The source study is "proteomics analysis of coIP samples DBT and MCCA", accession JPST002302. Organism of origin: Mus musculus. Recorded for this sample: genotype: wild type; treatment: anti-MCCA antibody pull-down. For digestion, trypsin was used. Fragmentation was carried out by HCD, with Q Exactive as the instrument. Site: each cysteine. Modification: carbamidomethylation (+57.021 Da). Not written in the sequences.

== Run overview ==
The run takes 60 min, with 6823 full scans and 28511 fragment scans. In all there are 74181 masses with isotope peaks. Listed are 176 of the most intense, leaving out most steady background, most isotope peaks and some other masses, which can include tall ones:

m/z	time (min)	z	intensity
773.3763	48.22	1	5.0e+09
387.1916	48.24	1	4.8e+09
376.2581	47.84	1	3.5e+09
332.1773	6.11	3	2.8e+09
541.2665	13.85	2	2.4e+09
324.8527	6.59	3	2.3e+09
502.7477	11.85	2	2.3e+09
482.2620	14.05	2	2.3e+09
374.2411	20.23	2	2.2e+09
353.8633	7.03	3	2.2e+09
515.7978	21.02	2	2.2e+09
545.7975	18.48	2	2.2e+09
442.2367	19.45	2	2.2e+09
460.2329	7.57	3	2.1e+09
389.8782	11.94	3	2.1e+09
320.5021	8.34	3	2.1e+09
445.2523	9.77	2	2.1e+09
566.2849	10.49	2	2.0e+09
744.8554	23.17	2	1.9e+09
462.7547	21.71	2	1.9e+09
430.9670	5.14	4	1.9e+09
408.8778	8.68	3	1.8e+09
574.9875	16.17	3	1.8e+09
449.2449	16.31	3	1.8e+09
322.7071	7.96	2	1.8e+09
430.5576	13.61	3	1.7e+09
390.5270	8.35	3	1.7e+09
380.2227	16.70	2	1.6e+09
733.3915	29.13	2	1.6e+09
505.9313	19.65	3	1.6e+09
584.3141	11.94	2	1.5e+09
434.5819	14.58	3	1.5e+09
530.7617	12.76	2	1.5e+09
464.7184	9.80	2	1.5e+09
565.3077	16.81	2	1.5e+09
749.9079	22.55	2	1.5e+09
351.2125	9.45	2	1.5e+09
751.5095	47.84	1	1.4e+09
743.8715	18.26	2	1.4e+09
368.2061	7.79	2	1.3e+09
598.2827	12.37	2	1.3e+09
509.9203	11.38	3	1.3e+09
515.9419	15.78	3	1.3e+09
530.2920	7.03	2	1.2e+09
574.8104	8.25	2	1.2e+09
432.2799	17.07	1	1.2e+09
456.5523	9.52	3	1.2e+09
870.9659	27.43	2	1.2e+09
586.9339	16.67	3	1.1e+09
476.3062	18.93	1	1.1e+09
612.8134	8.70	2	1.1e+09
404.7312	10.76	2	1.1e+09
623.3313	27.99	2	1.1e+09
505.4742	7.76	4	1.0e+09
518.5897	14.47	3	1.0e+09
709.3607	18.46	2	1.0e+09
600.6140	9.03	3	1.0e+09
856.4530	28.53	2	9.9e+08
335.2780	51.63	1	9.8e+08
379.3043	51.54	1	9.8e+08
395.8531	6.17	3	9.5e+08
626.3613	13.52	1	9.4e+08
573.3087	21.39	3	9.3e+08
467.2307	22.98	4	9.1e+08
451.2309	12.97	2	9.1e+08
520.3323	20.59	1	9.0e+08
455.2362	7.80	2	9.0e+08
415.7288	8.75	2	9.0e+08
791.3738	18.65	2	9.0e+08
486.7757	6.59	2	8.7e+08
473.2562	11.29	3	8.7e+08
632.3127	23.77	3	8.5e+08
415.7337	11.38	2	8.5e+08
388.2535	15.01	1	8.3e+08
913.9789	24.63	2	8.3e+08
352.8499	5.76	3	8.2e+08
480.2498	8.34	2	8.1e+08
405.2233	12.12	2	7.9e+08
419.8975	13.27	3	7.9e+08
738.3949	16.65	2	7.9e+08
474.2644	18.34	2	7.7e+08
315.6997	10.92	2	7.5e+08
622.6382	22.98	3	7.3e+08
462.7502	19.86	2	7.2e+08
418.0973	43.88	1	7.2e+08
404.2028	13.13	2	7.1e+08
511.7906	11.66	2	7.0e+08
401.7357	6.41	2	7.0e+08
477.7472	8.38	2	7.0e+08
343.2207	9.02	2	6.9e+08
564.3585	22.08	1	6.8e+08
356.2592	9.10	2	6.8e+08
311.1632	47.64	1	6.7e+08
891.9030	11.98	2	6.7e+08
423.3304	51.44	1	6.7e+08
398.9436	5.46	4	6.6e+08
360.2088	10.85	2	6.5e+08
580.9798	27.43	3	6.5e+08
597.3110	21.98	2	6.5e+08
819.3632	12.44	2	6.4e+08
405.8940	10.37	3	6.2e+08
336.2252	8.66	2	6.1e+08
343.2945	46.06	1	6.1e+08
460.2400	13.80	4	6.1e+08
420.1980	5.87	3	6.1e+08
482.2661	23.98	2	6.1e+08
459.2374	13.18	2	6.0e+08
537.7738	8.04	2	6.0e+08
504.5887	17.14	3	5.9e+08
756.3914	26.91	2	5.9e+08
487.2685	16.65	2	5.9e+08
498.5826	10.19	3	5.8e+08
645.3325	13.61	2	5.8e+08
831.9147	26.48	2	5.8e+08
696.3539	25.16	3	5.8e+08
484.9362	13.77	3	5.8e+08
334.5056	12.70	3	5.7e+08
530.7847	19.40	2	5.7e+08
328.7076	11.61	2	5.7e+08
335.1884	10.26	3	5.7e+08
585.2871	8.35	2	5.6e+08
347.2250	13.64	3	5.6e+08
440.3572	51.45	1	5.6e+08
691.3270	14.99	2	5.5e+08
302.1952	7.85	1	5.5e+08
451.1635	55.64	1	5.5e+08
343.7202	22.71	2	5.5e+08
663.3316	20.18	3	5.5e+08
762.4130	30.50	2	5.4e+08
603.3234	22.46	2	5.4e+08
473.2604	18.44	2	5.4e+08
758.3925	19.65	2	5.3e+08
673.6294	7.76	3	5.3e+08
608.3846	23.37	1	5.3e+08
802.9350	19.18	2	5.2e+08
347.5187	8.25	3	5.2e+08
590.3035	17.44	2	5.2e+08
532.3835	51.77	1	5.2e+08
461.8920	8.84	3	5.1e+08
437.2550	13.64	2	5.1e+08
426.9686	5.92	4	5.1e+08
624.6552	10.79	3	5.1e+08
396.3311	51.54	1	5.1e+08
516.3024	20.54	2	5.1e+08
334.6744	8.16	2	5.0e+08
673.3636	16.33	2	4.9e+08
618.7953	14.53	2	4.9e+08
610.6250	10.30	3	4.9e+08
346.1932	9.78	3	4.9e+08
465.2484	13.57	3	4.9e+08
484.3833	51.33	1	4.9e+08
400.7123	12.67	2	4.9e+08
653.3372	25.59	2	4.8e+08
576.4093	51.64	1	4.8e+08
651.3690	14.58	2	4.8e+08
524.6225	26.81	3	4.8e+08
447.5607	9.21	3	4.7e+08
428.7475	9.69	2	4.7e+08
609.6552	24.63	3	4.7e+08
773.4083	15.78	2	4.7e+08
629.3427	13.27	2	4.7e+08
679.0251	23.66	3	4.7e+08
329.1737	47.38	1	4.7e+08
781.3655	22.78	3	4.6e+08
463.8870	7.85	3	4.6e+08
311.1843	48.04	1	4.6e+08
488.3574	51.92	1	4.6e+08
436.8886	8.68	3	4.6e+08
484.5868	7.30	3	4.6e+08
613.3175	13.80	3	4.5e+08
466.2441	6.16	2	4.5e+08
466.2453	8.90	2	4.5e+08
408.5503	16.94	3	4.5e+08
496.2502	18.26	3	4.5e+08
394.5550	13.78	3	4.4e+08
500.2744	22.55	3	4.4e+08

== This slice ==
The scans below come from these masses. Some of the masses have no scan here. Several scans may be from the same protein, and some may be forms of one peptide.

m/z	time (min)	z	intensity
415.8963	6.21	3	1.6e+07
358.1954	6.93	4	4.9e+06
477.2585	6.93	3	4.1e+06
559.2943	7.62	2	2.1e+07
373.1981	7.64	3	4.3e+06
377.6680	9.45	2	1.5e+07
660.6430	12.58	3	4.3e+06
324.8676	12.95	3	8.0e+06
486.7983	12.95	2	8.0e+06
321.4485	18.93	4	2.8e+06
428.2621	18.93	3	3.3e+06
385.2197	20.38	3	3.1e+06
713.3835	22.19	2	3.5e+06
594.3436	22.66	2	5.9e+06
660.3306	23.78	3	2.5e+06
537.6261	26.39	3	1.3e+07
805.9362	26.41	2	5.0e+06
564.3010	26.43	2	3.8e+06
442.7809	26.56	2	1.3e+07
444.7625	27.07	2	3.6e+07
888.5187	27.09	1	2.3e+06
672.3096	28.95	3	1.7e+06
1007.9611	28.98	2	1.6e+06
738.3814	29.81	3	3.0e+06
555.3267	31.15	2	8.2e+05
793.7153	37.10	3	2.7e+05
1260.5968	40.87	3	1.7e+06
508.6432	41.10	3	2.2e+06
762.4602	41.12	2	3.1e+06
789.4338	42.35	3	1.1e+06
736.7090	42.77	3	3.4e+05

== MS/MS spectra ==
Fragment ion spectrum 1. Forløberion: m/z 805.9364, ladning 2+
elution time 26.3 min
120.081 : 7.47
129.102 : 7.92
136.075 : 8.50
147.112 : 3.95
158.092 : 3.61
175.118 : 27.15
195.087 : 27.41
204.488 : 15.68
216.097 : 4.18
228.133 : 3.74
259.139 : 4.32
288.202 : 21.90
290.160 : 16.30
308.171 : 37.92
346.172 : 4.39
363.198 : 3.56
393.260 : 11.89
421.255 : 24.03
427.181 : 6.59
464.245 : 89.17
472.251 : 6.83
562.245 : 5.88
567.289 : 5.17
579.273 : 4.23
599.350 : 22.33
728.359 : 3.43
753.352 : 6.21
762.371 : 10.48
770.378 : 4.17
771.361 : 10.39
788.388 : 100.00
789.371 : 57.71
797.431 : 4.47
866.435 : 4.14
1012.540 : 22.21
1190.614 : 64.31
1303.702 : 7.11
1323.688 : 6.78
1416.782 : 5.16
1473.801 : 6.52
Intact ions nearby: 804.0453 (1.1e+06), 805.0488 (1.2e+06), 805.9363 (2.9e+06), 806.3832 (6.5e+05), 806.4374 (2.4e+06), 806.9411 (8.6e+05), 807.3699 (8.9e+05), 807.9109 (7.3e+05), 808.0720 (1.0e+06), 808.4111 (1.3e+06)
Top hit: HGLIPNLLGEGTYAR (prob. 0.99)
Protein: Glycogen debranching enzyme (Agl, F8VPN4)
Marked peaks: {"136.075": "imm Y", "158.092": "y(1)-NH3", "175.118": "y(1)", "195.087": "b(2)", "290.160": "b(3)-H2O", "308.171": "b(3)", "393.260": "a(4)", "421.255": "b(4)", "567.289": "y(5)", "753.352": "y(7)", "866.435": "y(8)", "1190.614": "y(11)", "1303.702": "y(12)", "1416.782": "y(13)", "1473.801": "y(14)"}

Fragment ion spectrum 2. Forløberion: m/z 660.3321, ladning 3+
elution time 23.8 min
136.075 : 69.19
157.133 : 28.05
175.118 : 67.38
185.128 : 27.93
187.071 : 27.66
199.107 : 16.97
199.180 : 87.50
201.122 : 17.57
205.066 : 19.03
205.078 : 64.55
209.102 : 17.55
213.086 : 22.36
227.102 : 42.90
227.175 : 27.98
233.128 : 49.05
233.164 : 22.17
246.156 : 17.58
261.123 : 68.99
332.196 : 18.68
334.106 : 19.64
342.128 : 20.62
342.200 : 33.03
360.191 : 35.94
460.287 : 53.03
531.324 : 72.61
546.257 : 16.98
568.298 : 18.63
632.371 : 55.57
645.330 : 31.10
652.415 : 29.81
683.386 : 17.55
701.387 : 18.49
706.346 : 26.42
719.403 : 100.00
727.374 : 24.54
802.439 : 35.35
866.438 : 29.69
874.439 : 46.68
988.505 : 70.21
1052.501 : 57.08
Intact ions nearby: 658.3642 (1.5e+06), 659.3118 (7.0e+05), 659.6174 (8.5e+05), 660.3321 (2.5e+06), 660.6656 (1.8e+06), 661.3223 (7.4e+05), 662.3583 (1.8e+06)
Top hit: LLDPEPYVGEM[Oxidation]STATLAR (prob. 0.99)
Protein: Cullin-associated NEDD8-dissociated protein 2 (Cand2, Q6ZQ73)
Marked peaks: {"136.075": "imm Y", "157.133": "internal-LA-CO", "175.118": "y(1)", "185.128": "internal-LA", "187.071": "internal-GE", "199.107": "internal-PE-CO", "199.180": "a(2)", "213.086": "internal-DP", "227.102": "internal-PE", "227.175": "b(2)", "233.128": "internal-PY-CO", "246.156": "y(2)", "261.123": "internal-PY", "334.106": "internal-GEM[Oxidation]", "342.128": "internal-DPE", "342.200": "b(3)", "360.191": "internal-PYV", "460.287": "y(4)", "531.324": "y(5)", "546.257": "internal-PYVGE", "568.298": "b(5)", "632.371": "y(6)", "701.387": "y(7)-H2O", "706.346": "y(13)++", "719.403": "y(7)", "802.439": "y(8)-CH4SO", "866.438": "y(8)", "988.505": "y(10)-CH4SO", "1052.501": "y(10)"}

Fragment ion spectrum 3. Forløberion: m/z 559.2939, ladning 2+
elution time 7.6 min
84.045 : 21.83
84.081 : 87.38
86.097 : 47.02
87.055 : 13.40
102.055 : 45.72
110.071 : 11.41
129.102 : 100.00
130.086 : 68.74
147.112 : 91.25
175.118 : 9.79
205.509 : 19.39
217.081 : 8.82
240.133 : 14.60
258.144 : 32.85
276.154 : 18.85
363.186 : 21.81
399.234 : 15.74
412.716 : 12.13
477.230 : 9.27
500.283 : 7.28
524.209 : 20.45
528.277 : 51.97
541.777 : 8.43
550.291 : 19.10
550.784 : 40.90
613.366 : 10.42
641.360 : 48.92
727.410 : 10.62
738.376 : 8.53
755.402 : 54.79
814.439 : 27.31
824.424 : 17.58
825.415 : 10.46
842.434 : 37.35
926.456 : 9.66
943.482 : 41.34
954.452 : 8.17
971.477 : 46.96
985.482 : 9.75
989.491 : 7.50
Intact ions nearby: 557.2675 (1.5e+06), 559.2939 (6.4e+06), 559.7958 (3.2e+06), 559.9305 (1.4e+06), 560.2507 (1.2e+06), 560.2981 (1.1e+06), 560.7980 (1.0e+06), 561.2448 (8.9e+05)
Top hit: RLEELNSEK (prob. 0.99)
Protein: Glycogen debranching enzyme (Agl, F8VPN4)
Marked peaks: {"84.045": "imm E-H2O", "84.081": "imm K-NH3", "86.097": "imm L/I", "87.055": "imm N", "102.055": "imm E", "129.102": "y(1)-H2O", "130.086": "y(1)-NH3", "147.112": "y(1)", "217.081": "internal-SE", "258.144": "y(2)-H2O", "276.154": "y(2)", "363.186": "y(3)", "399.234": "b(3)", "412.716": "b(7)-H2O++", "477.230": "y(4)", "500.283": "a(4)", "528.277": "b(4)", "550.291": "precursor-H2O++", "550.784": "precursor-NH3++", "613.366": "a(5)", "641.360": "b(5)", "727.410": "a(6)", "738.376": "b(6)-NH3", "755.402": "b(6)", "814.439": "a(7)", "824.424": "b(7)-H2O", "825.415": "b(7)-NH3", "842.434": "b(7)", "943.482": "a(8)", "954.452": "b(8)-NH3", "971.477": "b(8)"}

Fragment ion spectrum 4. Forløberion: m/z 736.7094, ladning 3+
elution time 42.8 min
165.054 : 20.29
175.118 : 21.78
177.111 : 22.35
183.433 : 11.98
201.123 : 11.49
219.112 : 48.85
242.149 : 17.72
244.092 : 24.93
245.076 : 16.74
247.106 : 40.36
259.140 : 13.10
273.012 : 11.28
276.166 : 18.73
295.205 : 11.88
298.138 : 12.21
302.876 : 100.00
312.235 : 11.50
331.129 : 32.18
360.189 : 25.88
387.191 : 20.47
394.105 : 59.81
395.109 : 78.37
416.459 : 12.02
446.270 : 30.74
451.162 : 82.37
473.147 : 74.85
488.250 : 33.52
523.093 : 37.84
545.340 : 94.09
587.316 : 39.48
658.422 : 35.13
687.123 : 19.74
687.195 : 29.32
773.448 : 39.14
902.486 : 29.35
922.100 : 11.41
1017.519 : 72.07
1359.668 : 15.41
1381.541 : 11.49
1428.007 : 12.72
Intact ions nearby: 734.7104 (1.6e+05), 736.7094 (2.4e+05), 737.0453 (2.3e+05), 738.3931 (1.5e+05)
Top hit: [Acetyl]-GFIQVYVDQVDEDIVAVTR (prob. 0.85)
Protein: Glycogen debranching enzyme (Agl, F8VPN4)
Marked peaks: {"175.118": "y(1)", "201.123": "internal-VT", "219.112": "a(2)", "242.149": "internal-IQ", "244.092": "internal-DQ", "245.076": "internal-DE", "247.106": "b(2)", "259.140": "y(2)-NH3", "276.166": "y(2)", "360.189": "b(3)", "446.270": "y(4)", "488.250": "b(4)", "545.340": "y(5)", "587.316": "b(5)", "658.422": "y(6)", "773.448": "y(7)", "902.486": "y(8)", "1017.519": "y(9)", "1359.668": "y(12)"}

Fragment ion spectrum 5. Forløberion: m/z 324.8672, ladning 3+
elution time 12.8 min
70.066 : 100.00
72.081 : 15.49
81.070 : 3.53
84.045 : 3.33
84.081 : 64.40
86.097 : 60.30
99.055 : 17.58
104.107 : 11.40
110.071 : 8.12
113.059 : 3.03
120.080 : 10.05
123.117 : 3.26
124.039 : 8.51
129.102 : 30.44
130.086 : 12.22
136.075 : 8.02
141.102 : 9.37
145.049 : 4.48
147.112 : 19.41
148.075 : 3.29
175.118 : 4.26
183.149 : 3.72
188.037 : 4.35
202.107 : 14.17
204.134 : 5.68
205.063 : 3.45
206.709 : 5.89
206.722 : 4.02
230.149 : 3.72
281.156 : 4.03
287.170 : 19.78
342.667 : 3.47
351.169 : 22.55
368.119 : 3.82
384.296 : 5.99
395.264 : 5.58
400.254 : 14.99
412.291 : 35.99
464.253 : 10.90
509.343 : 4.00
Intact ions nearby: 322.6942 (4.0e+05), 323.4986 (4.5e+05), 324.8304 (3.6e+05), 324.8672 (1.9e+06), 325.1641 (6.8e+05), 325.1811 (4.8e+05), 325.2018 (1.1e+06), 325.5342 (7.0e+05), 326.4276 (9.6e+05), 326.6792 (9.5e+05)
Top hit: KLLGPLGM[Oxidation]K (prob. 0.98)
Protein: Glycogen debranching enzyme (Agl, F8VPN4)
Marked peaks: {"70.066": "imm P", "84.081": "imm K-NH3", "86.097": "imm L/I", "129.102": "y(1)-H2O", "130.086": "y(1)-NH3", "147.112": "y(1)", "205.063": "internal-GM[Oxidation]", "230.149": "y(2)-CH4SO", "281.156": "y(5)++", "287.170": "y(3)-CH4SO", "351.169": "y(3)", "384.296": "a(4)", "395.264": "b(4)-NH3", "400.254": "y(4)-CH4SO", "412.291": "b(4)", "464.253": "y(4)", "509.343": "b(5)"}

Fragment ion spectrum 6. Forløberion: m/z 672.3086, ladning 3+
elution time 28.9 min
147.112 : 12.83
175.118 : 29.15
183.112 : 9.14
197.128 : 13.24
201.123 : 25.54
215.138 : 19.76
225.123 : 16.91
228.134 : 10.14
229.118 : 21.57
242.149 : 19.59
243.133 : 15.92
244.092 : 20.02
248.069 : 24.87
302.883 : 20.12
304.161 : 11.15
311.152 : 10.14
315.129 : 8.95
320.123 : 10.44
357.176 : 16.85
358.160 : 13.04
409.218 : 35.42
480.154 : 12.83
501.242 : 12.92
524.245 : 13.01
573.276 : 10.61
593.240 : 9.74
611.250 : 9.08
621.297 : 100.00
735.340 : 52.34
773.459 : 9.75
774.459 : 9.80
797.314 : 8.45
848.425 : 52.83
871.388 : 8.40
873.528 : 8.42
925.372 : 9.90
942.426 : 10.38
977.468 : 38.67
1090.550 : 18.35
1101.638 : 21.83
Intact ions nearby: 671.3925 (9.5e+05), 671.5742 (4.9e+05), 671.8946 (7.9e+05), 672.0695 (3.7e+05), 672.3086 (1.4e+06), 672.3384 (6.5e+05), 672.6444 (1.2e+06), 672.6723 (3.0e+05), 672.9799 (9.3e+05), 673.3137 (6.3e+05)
Top hit: SCYSLADQLELNPDFSR (prob. 0.99)
Protein: Glycogen debranching enzyme (Agl, F8VPN4)
Marked peaks: {"175.118": "y(1)", "183.112": "internal-SL-H2O", "201.123": "internal-SL", "215.138": "internal-LE-CO", "225.123": "internal-LE-H2O", "228.134": "internal-LN", "242.149": "internal-QL", "243.133": "internal-LE", "244.092": "internal-DQ", "248.069": "b(2)", "311.152": "y(5)++", "315.129": "internal-ADQ", "357.176": "internal-DQL", "409.218": "y(3)", "480.154": "b(4)-H2O", "524.245": "y(4)", "593.240": "b(5)-H2O", "611.250": "b(5)", "621.297": "y(5)", "735.340": "y(6)", "797.314": "b(7)", "848.425": "y(7)", "925.372": "b(8)", "977.468": "y(8)", "1090.550": "y(9)"}

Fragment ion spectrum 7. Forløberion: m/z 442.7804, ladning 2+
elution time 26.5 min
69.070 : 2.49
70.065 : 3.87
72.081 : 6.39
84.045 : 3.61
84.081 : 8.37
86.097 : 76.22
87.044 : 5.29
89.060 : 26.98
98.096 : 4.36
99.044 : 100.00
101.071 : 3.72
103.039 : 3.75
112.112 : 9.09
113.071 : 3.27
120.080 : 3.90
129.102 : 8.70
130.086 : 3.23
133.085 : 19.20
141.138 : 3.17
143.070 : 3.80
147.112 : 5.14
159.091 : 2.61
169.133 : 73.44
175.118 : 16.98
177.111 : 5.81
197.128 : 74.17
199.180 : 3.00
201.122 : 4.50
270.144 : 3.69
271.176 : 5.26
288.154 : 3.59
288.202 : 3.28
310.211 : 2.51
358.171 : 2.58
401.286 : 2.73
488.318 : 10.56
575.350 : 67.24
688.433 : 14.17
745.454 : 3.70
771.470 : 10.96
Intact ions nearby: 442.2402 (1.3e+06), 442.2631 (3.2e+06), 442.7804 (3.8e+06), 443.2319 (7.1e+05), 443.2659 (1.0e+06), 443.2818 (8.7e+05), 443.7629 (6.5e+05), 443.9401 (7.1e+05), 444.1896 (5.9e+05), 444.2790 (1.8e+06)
Top hit: [Delta:H(2)C(2)]-LGISSLIR (prob. 0.80)
Protein: Glycogen debranching enzyme (Agl, F8VPN4), if the peptide is right
Marked peaks: {"86.097": "imm L/I", "112.112": "a(1)", "169.133": "a(2)", "175.118": "y(1)", "197.128": "b(2)", "201.122": "internal-IS", "270.144": "internal-ISS-H2O", "271.176": "y(2)-NH3", "288.154": "internal-ISS", "288.202": "y(2)", "310.211": "b(3)", "401.286": "y(3)", "488.318": "y(4)", "575.350": "y(5)", "688.433": "y(6)", "745.454": "y(7)"}

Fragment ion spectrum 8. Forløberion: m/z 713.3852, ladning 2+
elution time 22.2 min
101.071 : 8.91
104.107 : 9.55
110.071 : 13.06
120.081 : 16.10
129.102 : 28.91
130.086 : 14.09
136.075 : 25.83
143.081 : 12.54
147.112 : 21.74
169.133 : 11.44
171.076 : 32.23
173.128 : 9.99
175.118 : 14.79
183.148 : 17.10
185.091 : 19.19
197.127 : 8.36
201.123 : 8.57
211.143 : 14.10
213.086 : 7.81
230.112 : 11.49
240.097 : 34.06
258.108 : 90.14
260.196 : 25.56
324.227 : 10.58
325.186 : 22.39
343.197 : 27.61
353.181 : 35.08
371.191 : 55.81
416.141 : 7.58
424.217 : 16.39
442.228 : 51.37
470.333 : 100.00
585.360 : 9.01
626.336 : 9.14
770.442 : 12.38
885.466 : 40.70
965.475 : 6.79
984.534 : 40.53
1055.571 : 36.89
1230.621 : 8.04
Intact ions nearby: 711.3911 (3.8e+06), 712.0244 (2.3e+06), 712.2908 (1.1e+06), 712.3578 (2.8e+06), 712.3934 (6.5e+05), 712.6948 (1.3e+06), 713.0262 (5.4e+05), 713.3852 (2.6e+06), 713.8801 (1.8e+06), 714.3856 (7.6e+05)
Top hit: [Delta:H(2)C(2)]-SGSLAVDNADPILK (prob. 0.85)
Protein: Glycogen debranching enzyme (Agl, F8VPN4)
Marked peaks: {"129.102": "y(1)-H2O", "130.086": "y(1)-NH3", "143.081": "a(2)", "147.112": "y(1)", "171.076": "b(2)", "173.128": "internal-SL-CO", "183.148": "internal-PI-CO", "185.091": "internal-DP-CO", "201.123": "internal-SL", "211.143": "internal-PI", "213.086": "internal-DP", "230.112": "a(3)", "240.097": "b(3)-H2O", "258.108": "b(3)", "260.196": "y(2)", "324.227": "internal-PIL", "343.197": "a(4)", "353.181": "b(4)-H2O", "371.191": "b(4)", "416.141": "internal-DNAD", "424.217": "b(5)-H2O", "442.228": "b(5)", "470.333": "y(4)", "585.360": "y(5)", "770.442": "y(7)", "885.466": "y(8)", "984.534": "y(9)", "1055.571": "y(10)"}

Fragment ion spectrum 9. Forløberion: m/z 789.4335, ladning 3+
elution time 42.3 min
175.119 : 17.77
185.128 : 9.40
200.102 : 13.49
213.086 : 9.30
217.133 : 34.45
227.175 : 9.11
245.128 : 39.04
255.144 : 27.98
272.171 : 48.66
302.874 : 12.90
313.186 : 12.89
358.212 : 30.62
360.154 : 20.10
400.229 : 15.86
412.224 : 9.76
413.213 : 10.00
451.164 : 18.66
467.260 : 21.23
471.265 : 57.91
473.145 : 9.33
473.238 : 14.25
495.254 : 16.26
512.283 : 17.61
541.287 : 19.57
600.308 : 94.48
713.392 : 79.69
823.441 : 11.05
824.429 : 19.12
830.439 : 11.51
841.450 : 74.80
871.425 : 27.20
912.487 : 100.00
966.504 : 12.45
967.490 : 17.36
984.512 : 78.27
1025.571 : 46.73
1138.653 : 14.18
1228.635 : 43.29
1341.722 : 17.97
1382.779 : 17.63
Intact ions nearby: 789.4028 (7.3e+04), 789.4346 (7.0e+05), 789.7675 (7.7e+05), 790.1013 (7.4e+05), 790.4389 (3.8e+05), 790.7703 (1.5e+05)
Top hit: VGAGNLPDFLPFLLAQIEAQPR (prob. 0.99)
Protein: Cullin-associated NEDD8-dissociated protein 2 (Cand2, Q6ZQ73)
Marked peaks: {"175.119": "y(1)", "185.128": "internal-LA", "200.102": "internal-AQ", "213.086": "internal-PD", "217.133": "internal-PF-CO", "227.175": "internal-LL", "245.128": "internal-PF", "255.144": "y(2)-NH3", "272.171": "y(2)", "313.186": "internal-LAQ", "358.212": "internal-FLP", "360.154": "internal-PDF", "400.229": "y(3)", "412.224": "y(7)-H2O++", "471.265": "y(4)", "473.238": "internal-LPDF", "495.254": "b(6)-NH3", "512.283": "b(6)", "600.308": "y(5)", "713.392": "y(6)", "823.441": "y(7)-H2O", "824.429": "y(7)-NH3", "841.450": "y(7)", "871.425": "b(9)", "912.487": "y(8)", "966.504": "b(10)-H2O", "967.490": "b(10)-NH3", "984.512": "b(10)", "1025.571": "y(9)", "1138.653": "y(10)", "1228.635": "b(12)", "1341.722": "b(13)", "1382.779": "y(12)"}

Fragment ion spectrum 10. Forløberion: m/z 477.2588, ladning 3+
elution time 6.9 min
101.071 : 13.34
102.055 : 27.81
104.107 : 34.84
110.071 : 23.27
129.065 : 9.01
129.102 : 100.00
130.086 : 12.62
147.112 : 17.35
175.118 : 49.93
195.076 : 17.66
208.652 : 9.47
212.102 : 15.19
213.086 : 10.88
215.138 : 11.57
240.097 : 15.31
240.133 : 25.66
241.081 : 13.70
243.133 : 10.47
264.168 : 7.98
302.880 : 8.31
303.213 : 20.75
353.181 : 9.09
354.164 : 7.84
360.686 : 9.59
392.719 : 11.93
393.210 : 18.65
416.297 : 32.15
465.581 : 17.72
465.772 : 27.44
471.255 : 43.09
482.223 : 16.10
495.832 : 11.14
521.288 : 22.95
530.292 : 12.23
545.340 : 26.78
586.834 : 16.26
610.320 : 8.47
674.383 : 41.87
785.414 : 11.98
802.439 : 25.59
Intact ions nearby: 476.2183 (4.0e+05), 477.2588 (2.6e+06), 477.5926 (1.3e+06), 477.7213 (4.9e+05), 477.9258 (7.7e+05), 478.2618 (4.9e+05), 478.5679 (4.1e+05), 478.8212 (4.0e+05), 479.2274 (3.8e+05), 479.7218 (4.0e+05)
Top hit: QELEKQEELKR (prob. 0.99)
Protein: Cullin-associated NEDD8-dissociated protein 2 (Cand2, Q6ZQ73)
Marked peaks: {"101.071": "a(1)", "102.055": "imm E", "175.118": "y(1)", "208.652": "y(3)++", "215.138": "internal-EL-CO", "240.097": "b(2)-H2O", "241.081": "b(2)-NH3", "243.133": "internal-EL", "264.168": "y(4)-H2O++", "303.213": "y(2)", "353.181": "b(3)-H2O", "354.164": "b(3)-NH3", "392.719": "y(6)-H2O++", "393.210": "y(6)-NH3++", "416.297": "y(3)", "465.772": "y(7)++", "471.255": "precursor-H2O+++", "482.223": "b(4)-H2O", "521.288": "y(8)-H2O++", "530.292": "y(8)++", "545.340": "y(4)", "586.834": "y(9)++", "610.320": "b(5)-H2O", "674.383": "y(5)", "785.414": "y(6)-NH3", "802.439": "y(6)"}

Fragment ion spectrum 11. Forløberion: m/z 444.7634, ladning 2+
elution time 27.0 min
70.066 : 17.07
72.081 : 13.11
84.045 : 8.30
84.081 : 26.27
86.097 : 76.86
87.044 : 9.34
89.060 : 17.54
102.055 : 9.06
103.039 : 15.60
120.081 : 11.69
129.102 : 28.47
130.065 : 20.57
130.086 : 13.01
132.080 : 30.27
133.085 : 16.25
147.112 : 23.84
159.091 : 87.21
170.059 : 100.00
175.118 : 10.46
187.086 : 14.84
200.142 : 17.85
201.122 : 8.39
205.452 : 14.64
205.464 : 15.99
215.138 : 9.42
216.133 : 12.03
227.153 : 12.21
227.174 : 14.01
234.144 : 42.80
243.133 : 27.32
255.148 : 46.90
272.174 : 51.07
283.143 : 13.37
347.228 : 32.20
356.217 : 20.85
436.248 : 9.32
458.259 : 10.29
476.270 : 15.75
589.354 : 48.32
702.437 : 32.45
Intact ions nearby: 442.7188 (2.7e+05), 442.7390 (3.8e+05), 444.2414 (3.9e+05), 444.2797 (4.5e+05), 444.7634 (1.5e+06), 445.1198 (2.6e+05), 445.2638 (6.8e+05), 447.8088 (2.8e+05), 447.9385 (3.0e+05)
Top hit: WLLELSK (prob. 0.99)
Protein: Glycogen debranching enzyme (Agl, F8VPN4)
Marked peaks: {"84.045": "imm E-H2O", "84.081": "imm K-NH3", "86.097": "imm L/I", "102.055": "imm E", "129.102": "y(1)-H2O", "130.086": "y(1)-NH3", "147.112": "y(1)", "159.091": "imm W", "201.122": "internal-LS", "215.138": "internal-LE-CO", "216.133": "y(2)-H2O", "227.174": "internal-LL", "234.144": "y(2)", "243.133": "internal-LE", "272.174": "a(2)", "347.228": "y(3)", "356.217": "internal-LLE", "436.248": "precursor-NH3++", "458.259": "y(4)-H2O", "476.270": "y(4)", "589.354": "y(5)", "702.437": "y(6)"}

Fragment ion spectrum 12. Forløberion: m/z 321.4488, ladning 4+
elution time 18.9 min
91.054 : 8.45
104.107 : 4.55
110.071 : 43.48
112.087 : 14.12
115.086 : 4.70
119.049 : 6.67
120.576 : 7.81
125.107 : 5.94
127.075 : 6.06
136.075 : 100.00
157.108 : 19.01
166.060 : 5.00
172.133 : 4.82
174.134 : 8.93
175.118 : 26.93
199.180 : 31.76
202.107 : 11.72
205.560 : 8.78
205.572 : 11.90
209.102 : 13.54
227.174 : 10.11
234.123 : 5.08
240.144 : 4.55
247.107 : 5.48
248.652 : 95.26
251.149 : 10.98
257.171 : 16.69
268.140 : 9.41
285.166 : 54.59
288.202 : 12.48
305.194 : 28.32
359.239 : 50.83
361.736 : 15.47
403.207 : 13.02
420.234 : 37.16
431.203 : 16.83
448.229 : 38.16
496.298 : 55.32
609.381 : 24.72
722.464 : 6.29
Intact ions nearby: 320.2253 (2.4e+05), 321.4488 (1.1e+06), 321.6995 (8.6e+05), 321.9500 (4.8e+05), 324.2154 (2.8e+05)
Top hit: RQYLLLHALR (prob. 0.99)
Protein: Cullin-associated NEDD8-dissociated protein 2 (Cand2, Q6ZQ73)
Marked peaks: {"110.071": "imm H", "112.087": "imm R-NH3", "136.075": "imm Y", "157.108": "y(1)-H2O", "175.118": "y(1)", "199.180": "internal-LL-CO", "209.102": "internal-HA", "227.174": "internal-LL", "248.652": "y(4)++", "251.149": "internal-LH", "257.171": "a(2)", "268.140": "b(2)-NH3", "285.166": "b(2)", "288.202": "y(2)", "305.194": "y(5)++", "359.239": "y(3)", "361.736": "y(6)++", "420.234": "a(3)", "431.203": "b(3)-NH3", "448.229": "b(3)", "496.298": "y(4)", "609.381": "y(5)", "722.464": "y(6)"}

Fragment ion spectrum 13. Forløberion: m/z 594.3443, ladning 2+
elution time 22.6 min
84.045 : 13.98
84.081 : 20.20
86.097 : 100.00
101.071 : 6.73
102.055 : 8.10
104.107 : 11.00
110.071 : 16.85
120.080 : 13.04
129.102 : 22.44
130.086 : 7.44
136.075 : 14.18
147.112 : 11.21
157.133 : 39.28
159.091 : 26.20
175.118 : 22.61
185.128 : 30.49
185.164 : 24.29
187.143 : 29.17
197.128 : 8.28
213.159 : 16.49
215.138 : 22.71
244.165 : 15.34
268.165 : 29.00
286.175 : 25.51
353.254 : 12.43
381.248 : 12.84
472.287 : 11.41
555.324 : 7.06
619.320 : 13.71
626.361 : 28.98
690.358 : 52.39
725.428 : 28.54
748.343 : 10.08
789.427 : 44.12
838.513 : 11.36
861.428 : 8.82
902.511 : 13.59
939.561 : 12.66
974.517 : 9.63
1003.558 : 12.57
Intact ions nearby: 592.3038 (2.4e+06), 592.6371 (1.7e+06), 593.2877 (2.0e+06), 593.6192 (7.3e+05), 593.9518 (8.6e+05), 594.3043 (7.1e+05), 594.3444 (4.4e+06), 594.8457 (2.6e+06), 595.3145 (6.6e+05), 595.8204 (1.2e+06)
Top hit: ALTLVAM[Oxidation]SPLR (prob. 0.99)
Protein: Cullin-associated NEDD8-dissociated protein 2 (Cand2, Q6ZQ73)
Marked peaks: {"86.097": "imm L/I", "157.133": "a(2)", "175.118": "y(1)", "185.128": "b(2)", "185.164": "internal-LV-CO", "187.143": "internal-LT-CO", "197.128": "internal-LT-H2O", "213.159": "internal-LV", "215.138": "internal-LT", "268.165": "b(3)-H2O", "286.175": "b(3)", "381.248": "b(4)-H2O", "472.287": "y(4)", "555.324": "y(5)-CH4SO", "619.320": "y(5)", "626.361": "y(6)-CH4SO", "690.358": "y(6)", "725.428": "y(7)-CH4SO", "789.427": "y(7)", "838.513": "y(8)-CH4SO", "902.511": "y(8)", "939.561": "y(9)-CH4SO", "1003.558": "y(9)"}

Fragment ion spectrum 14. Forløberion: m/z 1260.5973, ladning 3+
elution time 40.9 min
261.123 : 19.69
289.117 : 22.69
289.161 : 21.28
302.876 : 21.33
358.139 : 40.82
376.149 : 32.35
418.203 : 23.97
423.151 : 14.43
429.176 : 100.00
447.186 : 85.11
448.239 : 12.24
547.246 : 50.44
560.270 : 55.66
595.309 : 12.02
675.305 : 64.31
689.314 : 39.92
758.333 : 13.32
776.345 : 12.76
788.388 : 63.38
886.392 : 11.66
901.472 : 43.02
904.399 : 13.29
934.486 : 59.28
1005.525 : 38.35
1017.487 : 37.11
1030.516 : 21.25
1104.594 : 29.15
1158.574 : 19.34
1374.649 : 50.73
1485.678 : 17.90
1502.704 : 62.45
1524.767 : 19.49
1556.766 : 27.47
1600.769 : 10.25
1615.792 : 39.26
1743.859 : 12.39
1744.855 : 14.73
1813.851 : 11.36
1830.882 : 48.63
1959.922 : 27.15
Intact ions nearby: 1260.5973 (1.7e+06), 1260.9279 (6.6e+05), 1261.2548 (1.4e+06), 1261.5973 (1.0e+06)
Top hit: DSYGASSPWCDYQLRPNFTIAM[Oxidation]VVAPELFTAEK (prob. 0.60)
Protein: Glycogen debranching enzyme (Agl, F8VPN4), if the peptide is right
Marked peaks: {"423.151": "b(4)", "448.239": "y(4)", "595.309": "y(5)", "934.486": "y(8)", "1005.525": "y(9)", "1104.594": "y(10)", "1524.767": "y(26)-CH4SO++", "1556.766": "y(26)++"}

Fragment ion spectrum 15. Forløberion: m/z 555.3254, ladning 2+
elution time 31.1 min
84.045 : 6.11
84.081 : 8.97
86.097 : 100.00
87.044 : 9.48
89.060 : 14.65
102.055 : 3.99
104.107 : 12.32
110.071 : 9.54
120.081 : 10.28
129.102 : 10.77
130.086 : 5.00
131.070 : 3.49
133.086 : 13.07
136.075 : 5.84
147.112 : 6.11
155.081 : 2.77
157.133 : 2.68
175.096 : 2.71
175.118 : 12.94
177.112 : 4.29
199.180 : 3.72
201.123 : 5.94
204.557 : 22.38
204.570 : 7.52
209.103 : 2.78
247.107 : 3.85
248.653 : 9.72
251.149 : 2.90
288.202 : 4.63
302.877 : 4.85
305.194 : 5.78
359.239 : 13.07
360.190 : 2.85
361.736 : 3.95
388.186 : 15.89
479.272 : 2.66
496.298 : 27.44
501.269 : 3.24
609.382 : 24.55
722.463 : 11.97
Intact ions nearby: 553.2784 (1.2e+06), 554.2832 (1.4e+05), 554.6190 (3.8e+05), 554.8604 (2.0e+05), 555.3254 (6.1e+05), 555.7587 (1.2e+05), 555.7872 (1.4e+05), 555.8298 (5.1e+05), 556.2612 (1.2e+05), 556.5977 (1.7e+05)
Against scan 12, the neutral mass is about 173.13 Da lighter. Shared peaks include scan 12's y(2), y(3), y(4), y(4)++, y(5), y(5)++, y(6) and y(6)++.
Top hit: [Gln->pyro-Glu]-QYLLLHALR (prob. 0.99)
Protein: Cullin-associated NEDD8-dissociated protein 2 (Cand2, Q6ZQ73)
Marked peaks: {"84.045": "a(1)", "86.097": "imm L/I", "110.071": "imm H", "136.075": "imm Y", "175.118": "y(1)", "209.103": "internal-HA", "247.107": "a(2)", "248.653": "y(4)++", "251.149": "internal-LH", "288.202": "y(2)", "305.194": "y(5)++", "359.239": "y(3)", "360.190": "a(3)", "361.736": "y(6)++", "388.186": "b(3)", "479.272": "y(4)-NH3", "496.298": "y(4)", "501.269": "b(4)", "609.382": "y(5)", "722.463": "y(6)"}

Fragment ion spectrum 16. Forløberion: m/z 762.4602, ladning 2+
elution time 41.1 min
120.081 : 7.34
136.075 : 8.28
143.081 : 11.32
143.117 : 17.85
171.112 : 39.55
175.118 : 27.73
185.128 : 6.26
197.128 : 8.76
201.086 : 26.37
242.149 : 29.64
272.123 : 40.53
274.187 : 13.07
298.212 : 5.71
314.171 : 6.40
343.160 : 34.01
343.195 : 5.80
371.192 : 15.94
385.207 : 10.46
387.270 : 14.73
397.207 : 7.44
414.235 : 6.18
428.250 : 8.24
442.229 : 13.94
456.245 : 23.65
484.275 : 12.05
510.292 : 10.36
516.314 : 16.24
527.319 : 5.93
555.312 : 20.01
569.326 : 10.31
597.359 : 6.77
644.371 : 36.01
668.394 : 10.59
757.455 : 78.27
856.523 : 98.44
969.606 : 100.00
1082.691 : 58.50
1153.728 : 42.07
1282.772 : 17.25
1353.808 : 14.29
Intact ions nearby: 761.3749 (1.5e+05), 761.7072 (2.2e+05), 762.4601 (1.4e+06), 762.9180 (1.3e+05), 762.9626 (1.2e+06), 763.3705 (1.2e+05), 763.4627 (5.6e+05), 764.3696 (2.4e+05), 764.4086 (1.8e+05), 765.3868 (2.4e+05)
Top hit: VAAEALLVLQELVR (prob. 0.99)
Protein: Cullin-associated NEDD8-dissociated protein 2 (Cand2, Q6ZQ73)
Marked peaks: {"143.081": "internal-AA", "143.117": "a(2)", "171.112": "b(2)", "175.118": "y(1)", "185.128": "internal-AL", "201.086": "internal-AE", "242.149": "b(3)", "272.123": "internal-AAE", "274.187": "y(2)", "298.212": "internal-ALL", "314.171": "internal-EAL", "343.160": "internal-AAEA", "343.195": "a(4)", "371.192": "b(4)", "385.207": "internal-AEAL", "387.270": "y(3)", "414.235": "a(5)", "442.229": "b(5)", "484.275": "internal-LQEL", "516.314": "y(4)", "527.319": "a(6)", "555.312": "b(6)", "644.371": "y(5)", "668.394": "b(7)", "757.455": "y(6)", "856.523": "y(7)", "969.606": "y(8)", "1082.691": "y(9)", "1153.728": "y(10)", "1282.772": "y(11)", "1353.808": "y(12)"}

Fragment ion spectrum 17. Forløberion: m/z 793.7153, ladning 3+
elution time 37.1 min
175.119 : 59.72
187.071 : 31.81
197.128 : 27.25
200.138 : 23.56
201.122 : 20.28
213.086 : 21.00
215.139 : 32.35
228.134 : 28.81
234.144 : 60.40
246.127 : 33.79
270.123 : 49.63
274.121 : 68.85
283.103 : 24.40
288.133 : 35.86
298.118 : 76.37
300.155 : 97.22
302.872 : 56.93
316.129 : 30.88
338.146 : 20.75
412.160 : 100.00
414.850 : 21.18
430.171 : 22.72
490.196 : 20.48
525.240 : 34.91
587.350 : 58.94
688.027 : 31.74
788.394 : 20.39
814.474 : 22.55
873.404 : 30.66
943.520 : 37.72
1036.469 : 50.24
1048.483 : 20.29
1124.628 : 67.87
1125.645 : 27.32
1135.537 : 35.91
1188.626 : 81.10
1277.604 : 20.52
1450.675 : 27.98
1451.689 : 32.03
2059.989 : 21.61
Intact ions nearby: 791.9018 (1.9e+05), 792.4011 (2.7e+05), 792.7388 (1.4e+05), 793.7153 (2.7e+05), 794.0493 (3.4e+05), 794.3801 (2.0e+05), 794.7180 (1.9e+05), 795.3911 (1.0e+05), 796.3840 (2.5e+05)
Top hit: EWNILCITDVVYNHTATN[Deamidated]SK (prob. 0.55) / EWNILCITDVVYN[Deamidated]HTATNSK (prob. 0.30)
Protein: Glycogen debranching enzyme (Agl, F8VPN4)
Marked peaks (best match): {"234.144": "y(2)", "288.133": "a(2)", "298.118": "b(2)-H2O", "316.129": "b(2)", "412.160": "b(3)-H2O", "430.171": "b(3)", "490.196": "internal-CITD", "525.240": "b(4)-H2O", "873.404": "y(8)", "1036.469": "y(9)", "1135.537": "y(10)", "1450.675": "y(13)", "1451.689": "y(13) isotope"}

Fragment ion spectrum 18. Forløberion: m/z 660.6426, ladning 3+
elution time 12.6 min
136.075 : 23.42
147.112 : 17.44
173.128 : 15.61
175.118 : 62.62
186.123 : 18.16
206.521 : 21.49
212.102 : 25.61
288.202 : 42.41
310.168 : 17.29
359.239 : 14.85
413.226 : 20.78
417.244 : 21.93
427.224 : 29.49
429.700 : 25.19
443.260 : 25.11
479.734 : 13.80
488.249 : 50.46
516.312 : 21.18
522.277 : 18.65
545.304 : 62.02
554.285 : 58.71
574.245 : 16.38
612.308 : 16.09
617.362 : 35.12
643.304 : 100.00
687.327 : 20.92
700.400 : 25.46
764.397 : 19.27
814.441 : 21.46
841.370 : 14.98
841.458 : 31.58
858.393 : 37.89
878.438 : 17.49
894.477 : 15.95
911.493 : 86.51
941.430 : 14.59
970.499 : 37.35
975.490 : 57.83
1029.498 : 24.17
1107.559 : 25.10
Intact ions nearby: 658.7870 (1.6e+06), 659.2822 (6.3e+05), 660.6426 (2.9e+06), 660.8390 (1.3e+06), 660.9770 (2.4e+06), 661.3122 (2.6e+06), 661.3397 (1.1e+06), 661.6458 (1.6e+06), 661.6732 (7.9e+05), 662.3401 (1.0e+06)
Top hit: KDENSINGM[Oxidation]PNM[Oxidation]TVELR (prob. 0.99)
Protein: Glycogen debranching enzyme (Agl, F8VPN4)
Marked peaks: {"175.118": "y(1)", "288.202": "y(2)", "417.244": "y(3)", "429.700": "b(8)++", "479.734": "y(8)-NH3++", "488.249": "y(8)++", "516.312": "y(4)", "574.245": "b(5)", "617.362": "y(5)", "687.327": "b(6)", "700.400": "y(6)-CH4SO", "764.397": "y(6)", "814.441": "y(7)-CH4SO", "841.370": "b(8)-NH3", "858.393": "b(8)", "878.438": "y(7)", "911.493": "y(8)-CH4SO", "941.430": "b(9)-CH4SO", "975.490": "y(8)"}

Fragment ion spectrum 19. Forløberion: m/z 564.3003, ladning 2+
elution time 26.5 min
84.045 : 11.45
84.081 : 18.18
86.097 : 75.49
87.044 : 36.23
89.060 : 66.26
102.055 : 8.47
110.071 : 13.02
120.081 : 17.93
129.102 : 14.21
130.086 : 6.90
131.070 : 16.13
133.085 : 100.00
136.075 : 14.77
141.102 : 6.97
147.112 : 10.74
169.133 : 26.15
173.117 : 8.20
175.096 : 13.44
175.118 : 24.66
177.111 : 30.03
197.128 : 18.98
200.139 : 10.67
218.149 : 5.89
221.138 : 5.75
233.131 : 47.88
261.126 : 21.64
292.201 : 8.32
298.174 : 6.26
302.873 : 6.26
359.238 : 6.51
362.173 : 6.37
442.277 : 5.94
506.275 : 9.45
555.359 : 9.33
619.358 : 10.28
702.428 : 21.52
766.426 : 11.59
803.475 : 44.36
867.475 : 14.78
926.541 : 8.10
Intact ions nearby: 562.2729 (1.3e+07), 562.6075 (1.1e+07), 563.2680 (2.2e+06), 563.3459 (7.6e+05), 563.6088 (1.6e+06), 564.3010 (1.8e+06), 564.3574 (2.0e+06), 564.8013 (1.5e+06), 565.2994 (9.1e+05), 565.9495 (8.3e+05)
Top hit: M[Oxidation]LTFIM[Oxidation]LAR (prob. 0.99)
Protein: Cullin-associated NEDD8-dissociated protein 2 (Cand2, Q6ZQ73)
Marked peaks: {"86.097": "imm L/I", "120.081": "imm F", "175.118": "y(1)", "197.128": "b(2)-CH4SO", "233.131": "a(2)", "261.126": "b(2)", "298.174": "b(3)-CH4SO", "359.238": "y(3)", "362.173": "b(3)", "442.277": "y(4)-CH4SO", "506.275": "y(4)", "555.359": "y(5)-CH4SO", "619.358": "y(5)", "702.428": "y(6)-CH4SO", "766.426": "y(6)", "803.475": "y(7)-CH4SO", "867.475": "y(7)"}

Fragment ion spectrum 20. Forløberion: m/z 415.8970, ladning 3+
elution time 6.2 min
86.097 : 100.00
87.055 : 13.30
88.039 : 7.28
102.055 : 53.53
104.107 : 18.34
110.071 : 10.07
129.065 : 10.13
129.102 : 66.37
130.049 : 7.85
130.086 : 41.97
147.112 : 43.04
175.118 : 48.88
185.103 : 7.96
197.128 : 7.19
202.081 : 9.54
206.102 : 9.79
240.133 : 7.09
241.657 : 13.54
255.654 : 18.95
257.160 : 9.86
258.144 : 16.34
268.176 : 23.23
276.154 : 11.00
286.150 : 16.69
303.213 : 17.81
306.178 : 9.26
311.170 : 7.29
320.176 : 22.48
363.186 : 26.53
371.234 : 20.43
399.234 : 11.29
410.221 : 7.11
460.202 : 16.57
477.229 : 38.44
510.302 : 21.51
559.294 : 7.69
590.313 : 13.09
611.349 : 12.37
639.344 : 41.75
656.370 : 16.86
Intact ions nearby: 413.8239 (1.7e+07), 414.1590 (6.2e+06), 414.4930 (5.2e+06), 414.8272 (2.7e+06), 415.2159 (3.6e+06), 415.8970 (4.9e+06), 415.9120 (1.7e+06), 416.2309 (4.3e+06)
Relative to scan 3, the neutral mass is about 128.10 Da heavier. The peaks in common include that scan's y(1), y(2), y(3) and y(4). Shifted by that mass: scan 3's b(4) to 656.370 (b(5) here).
Top hit: KRLEELNSEK (prob. 0.99)
Protein: Glycogen debranching enzyme (Agl, F8VPN4)
Marked peaks: {"86.097": "imm L/I", "87.055": "imm N", "102.055": "imm E", "129.102": "y(1)-H2O", "130.086": "y(1)-NH3", "147.112": "y(1)", "202.081": "internal-NS", "255.654": "b(4)-NH3++", "258.144": "y(2)-H2O", "268.176": "b(2)-NH3", "276.154": "y(2)", "320.176": "b(5)-NH3++", "363.186": "y(3)", "399.234": "internal-RLE", "410.221": "precursor-NH3+++", "460.202": "y(4)-NH3", "477.229": "y(4)", "510.302": "b(4)-NH3", "559.294": "y(9)++", "590.313": "y(5)", "639.344": "b(5)-NH3", "656.370": "b(5)"}

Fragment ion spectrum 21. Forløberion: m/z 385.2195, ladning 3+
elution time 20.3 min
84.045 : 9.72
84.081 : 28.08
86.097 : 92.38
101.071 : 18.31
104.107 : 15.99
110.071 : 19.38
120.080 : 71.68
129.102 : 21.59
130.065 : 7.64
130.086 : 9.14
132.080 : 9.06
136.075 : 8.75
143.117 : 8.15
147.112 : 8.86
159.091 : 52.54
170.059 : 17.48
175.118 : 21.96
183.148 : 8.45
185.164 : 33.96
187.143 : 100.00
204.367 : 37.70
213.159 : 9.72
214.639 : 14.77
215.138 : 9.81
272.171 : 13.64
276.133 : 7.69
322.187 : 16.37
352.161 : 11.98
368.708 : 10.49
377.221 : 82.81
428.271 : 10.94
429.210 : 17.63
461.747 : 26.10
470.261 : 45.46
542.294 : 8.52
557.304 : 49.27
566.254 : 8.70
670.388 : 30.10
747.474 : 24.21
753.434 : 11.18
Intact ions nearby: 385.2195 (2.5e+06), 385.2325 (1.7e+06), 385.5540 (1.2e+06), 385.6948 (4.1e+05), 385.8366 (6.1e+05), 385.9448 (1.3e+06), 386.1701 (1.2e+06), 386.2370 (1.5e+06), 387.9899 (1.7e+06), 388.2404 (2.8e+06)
Top hit: TLWPLDRPR (prob. 0.99)
Protein: Cullin-associated NEDD8-dissociated protein 2 (Cand2, Q6ZQ73)
Marked peaks: {"86.097": "imm L/I", "159.091": "imm W", "175.118": "y(1)", "187.143": "a(2)", "214.639": "y(3)++", "215.138": "b(2)", "272.171": "y(2)", "368.708": "y(6)-NH3++", "377.221": "y(6)++", "428.271": "y(3)", "461.747": "y(7)-NH3++", "470.261": "y(7)++", "753.434": "y(6)"}

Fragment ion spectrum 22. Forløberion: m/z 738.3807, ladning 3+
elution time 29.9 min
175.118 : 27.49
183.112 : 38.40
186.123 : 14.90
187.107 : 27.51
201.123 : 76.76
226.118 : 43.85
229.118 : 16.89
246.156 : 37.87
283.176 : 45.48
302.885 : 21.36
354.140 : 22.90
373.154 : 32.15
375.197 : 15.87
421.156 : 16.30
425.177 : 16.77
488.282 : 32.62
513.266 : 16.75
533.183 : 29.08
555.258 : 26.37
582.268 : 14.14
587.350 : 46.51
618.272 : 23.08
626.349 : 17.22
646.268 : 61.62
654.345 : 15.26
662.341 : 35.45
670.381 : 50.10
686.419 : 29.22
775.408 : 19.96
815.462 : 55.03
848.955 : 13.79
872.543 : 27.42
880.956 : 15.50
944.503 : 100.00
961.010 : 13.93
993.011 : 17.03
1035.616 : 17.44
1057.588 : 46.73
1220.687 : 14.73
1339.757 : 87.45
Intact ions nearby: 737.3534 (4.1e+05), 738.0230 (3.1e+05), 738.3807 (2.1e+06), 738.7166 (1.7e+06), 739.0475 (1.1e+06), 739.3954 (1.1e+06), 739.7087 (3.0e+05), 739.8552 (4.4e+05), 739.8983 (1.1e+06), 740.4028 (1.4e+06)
Top hit: EVPQM[Oxidation]CIPGKIEEVVLEAR (prob. 0.99)
Protein: Glycogen debranching enzyme (Agl, F8VPN4)
Marked peaks: {"175.118": "y(1)", "186.123": "internal-GK", "201.123": "a(2)", "226.118": "internal-PQ", "229.118": "b(2)", "246.156": "y(2)", "283.176": "internal-PGK", "373.154": "internal-PQM[Oxidation]", "375.197": "y(3)", "421.156": "internal-M[Oxidation]CI", "488.282": "y(4)", "533.183": "internal-PQM[Oxidation]C", "587.350": "y(5)", "646.268": "internal-PQM[Oxidation]CI", "654.345": "internal-PGKIEE", "662.341": "y(17)+++", "670.381": "y(12)++", "686.419": "y(6)", "815.462": "y(7)", "944.503": "y(8)", "961.010": "y(17)-CH4SO++", "993.011": "y(17)++", "1057.588": "y(9)", "1339.757": "y(12)"}

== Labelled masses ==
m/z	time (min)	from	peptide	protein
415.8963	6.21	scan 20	KRLEELNSEK	Agl
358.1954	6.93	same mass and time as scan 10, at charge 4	QELEKQEELKR	Cand2
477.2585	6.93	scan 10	QELEKQEELKR	Cand2
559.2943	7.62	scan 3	RLEELNSEK	Agl
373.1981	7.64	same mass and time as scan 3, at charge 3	RLEELNSEK	Agl
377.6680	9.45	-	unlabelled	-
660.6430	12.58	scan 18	KDENSINGM[Oxidation]PNM[Oxidation]TVELR	Agl
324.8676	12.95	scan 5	KLLGPLGM[Oxidation]K	Agl
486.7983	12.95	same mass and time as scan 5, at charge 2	KLLGPLGM[Oxidation]K	Agl
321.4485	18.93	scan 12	RQYLLLHALR	Cand2
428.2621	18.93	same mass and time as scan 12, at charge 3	RQYLLLHALR	Cand2
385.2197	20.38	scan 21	TLWPLDRPR	Cand2
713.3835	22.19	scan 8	[Delta:H(2)C(2)]-SGSLAVDNADPILK	Agl
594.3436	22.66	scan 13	ALTLVAM[Oxidation]SPLR	Cand2
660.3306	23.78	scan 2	LLDPEPYVGEM[Oxidation]STATLAR	Cand2
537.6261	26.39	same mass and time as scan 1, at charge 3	HGLIPNLLGEGTYAR	Agl
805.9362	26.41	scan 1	HGLIPNLLGEGTYAR	Agl
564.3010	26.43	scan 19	M[Oxidation]LTFIM[Oxidation]LAR	Cand2
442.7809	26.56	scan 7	[Delta:H(2)C(2)]-LGISSLIR (uncertain)	Agl, if the peptide is right
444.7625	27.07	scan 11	WLLELSK	Agl
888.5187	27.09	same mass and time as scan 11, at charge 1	WLLELSK	Agl
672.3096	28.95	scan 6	SCYSLADQLELNPDFSR	Agl
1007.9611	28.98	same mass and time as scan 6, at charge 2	SCYSLADQLELNPDFSR	Agl
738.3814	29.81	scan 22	EVPQM[Oxidation]CIPGKIEEVVLEAR	Agl
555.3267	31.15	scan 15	[Gln->pyro-Glu]-QYLLLHALR	Cand2
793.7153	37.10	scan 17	EWNILCITDVVYNHTATN[Deamidated]SK (site uncertain)	Agl
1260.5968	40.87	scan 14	DSYGASSPWCDYQLRPNFTIAM[Oxidation]VVAPELFTAEK (uncertain)	Agl, if the peptide is right
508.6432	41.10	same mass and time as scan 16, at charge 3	VAAEALLVLQELVR	Cand2
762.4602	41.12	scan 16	VAAEALLVLQELVR	Cand2
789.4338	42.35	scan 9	VGAGNLPDFLPFLLAQIEAQPR	Cand2
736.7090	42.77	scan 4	[Acetyl]-GFIQVYVDQVDEDIVAVTR	Agl

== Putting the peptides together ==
- Scans 1, 3, 4, 5, 6, 8, 11, 17, 18, 20 and 22: 11 peptides of Glycogen debranching enzyme (Agl, F8VPN4). These scans cover residues 171-187, 207-226, 376-385, 716-734, 762-780, 791-807, 876-889, 1133-1147, 1296-1302 and 1407-1415 of its 1532 residues. Scans 7 and 14 may belong here too.
- Scans 2, 9, 10, 12, 13, 15, 16, 19 and 21: 9 peptides of Cullin-associated NEDD8-dissociated protein 2 (Cand2, Q6ZQ73). These scans cover residues 536-576, 632-642, 887-918, 1125-1133 and 1168-1178 of its 1235 residues.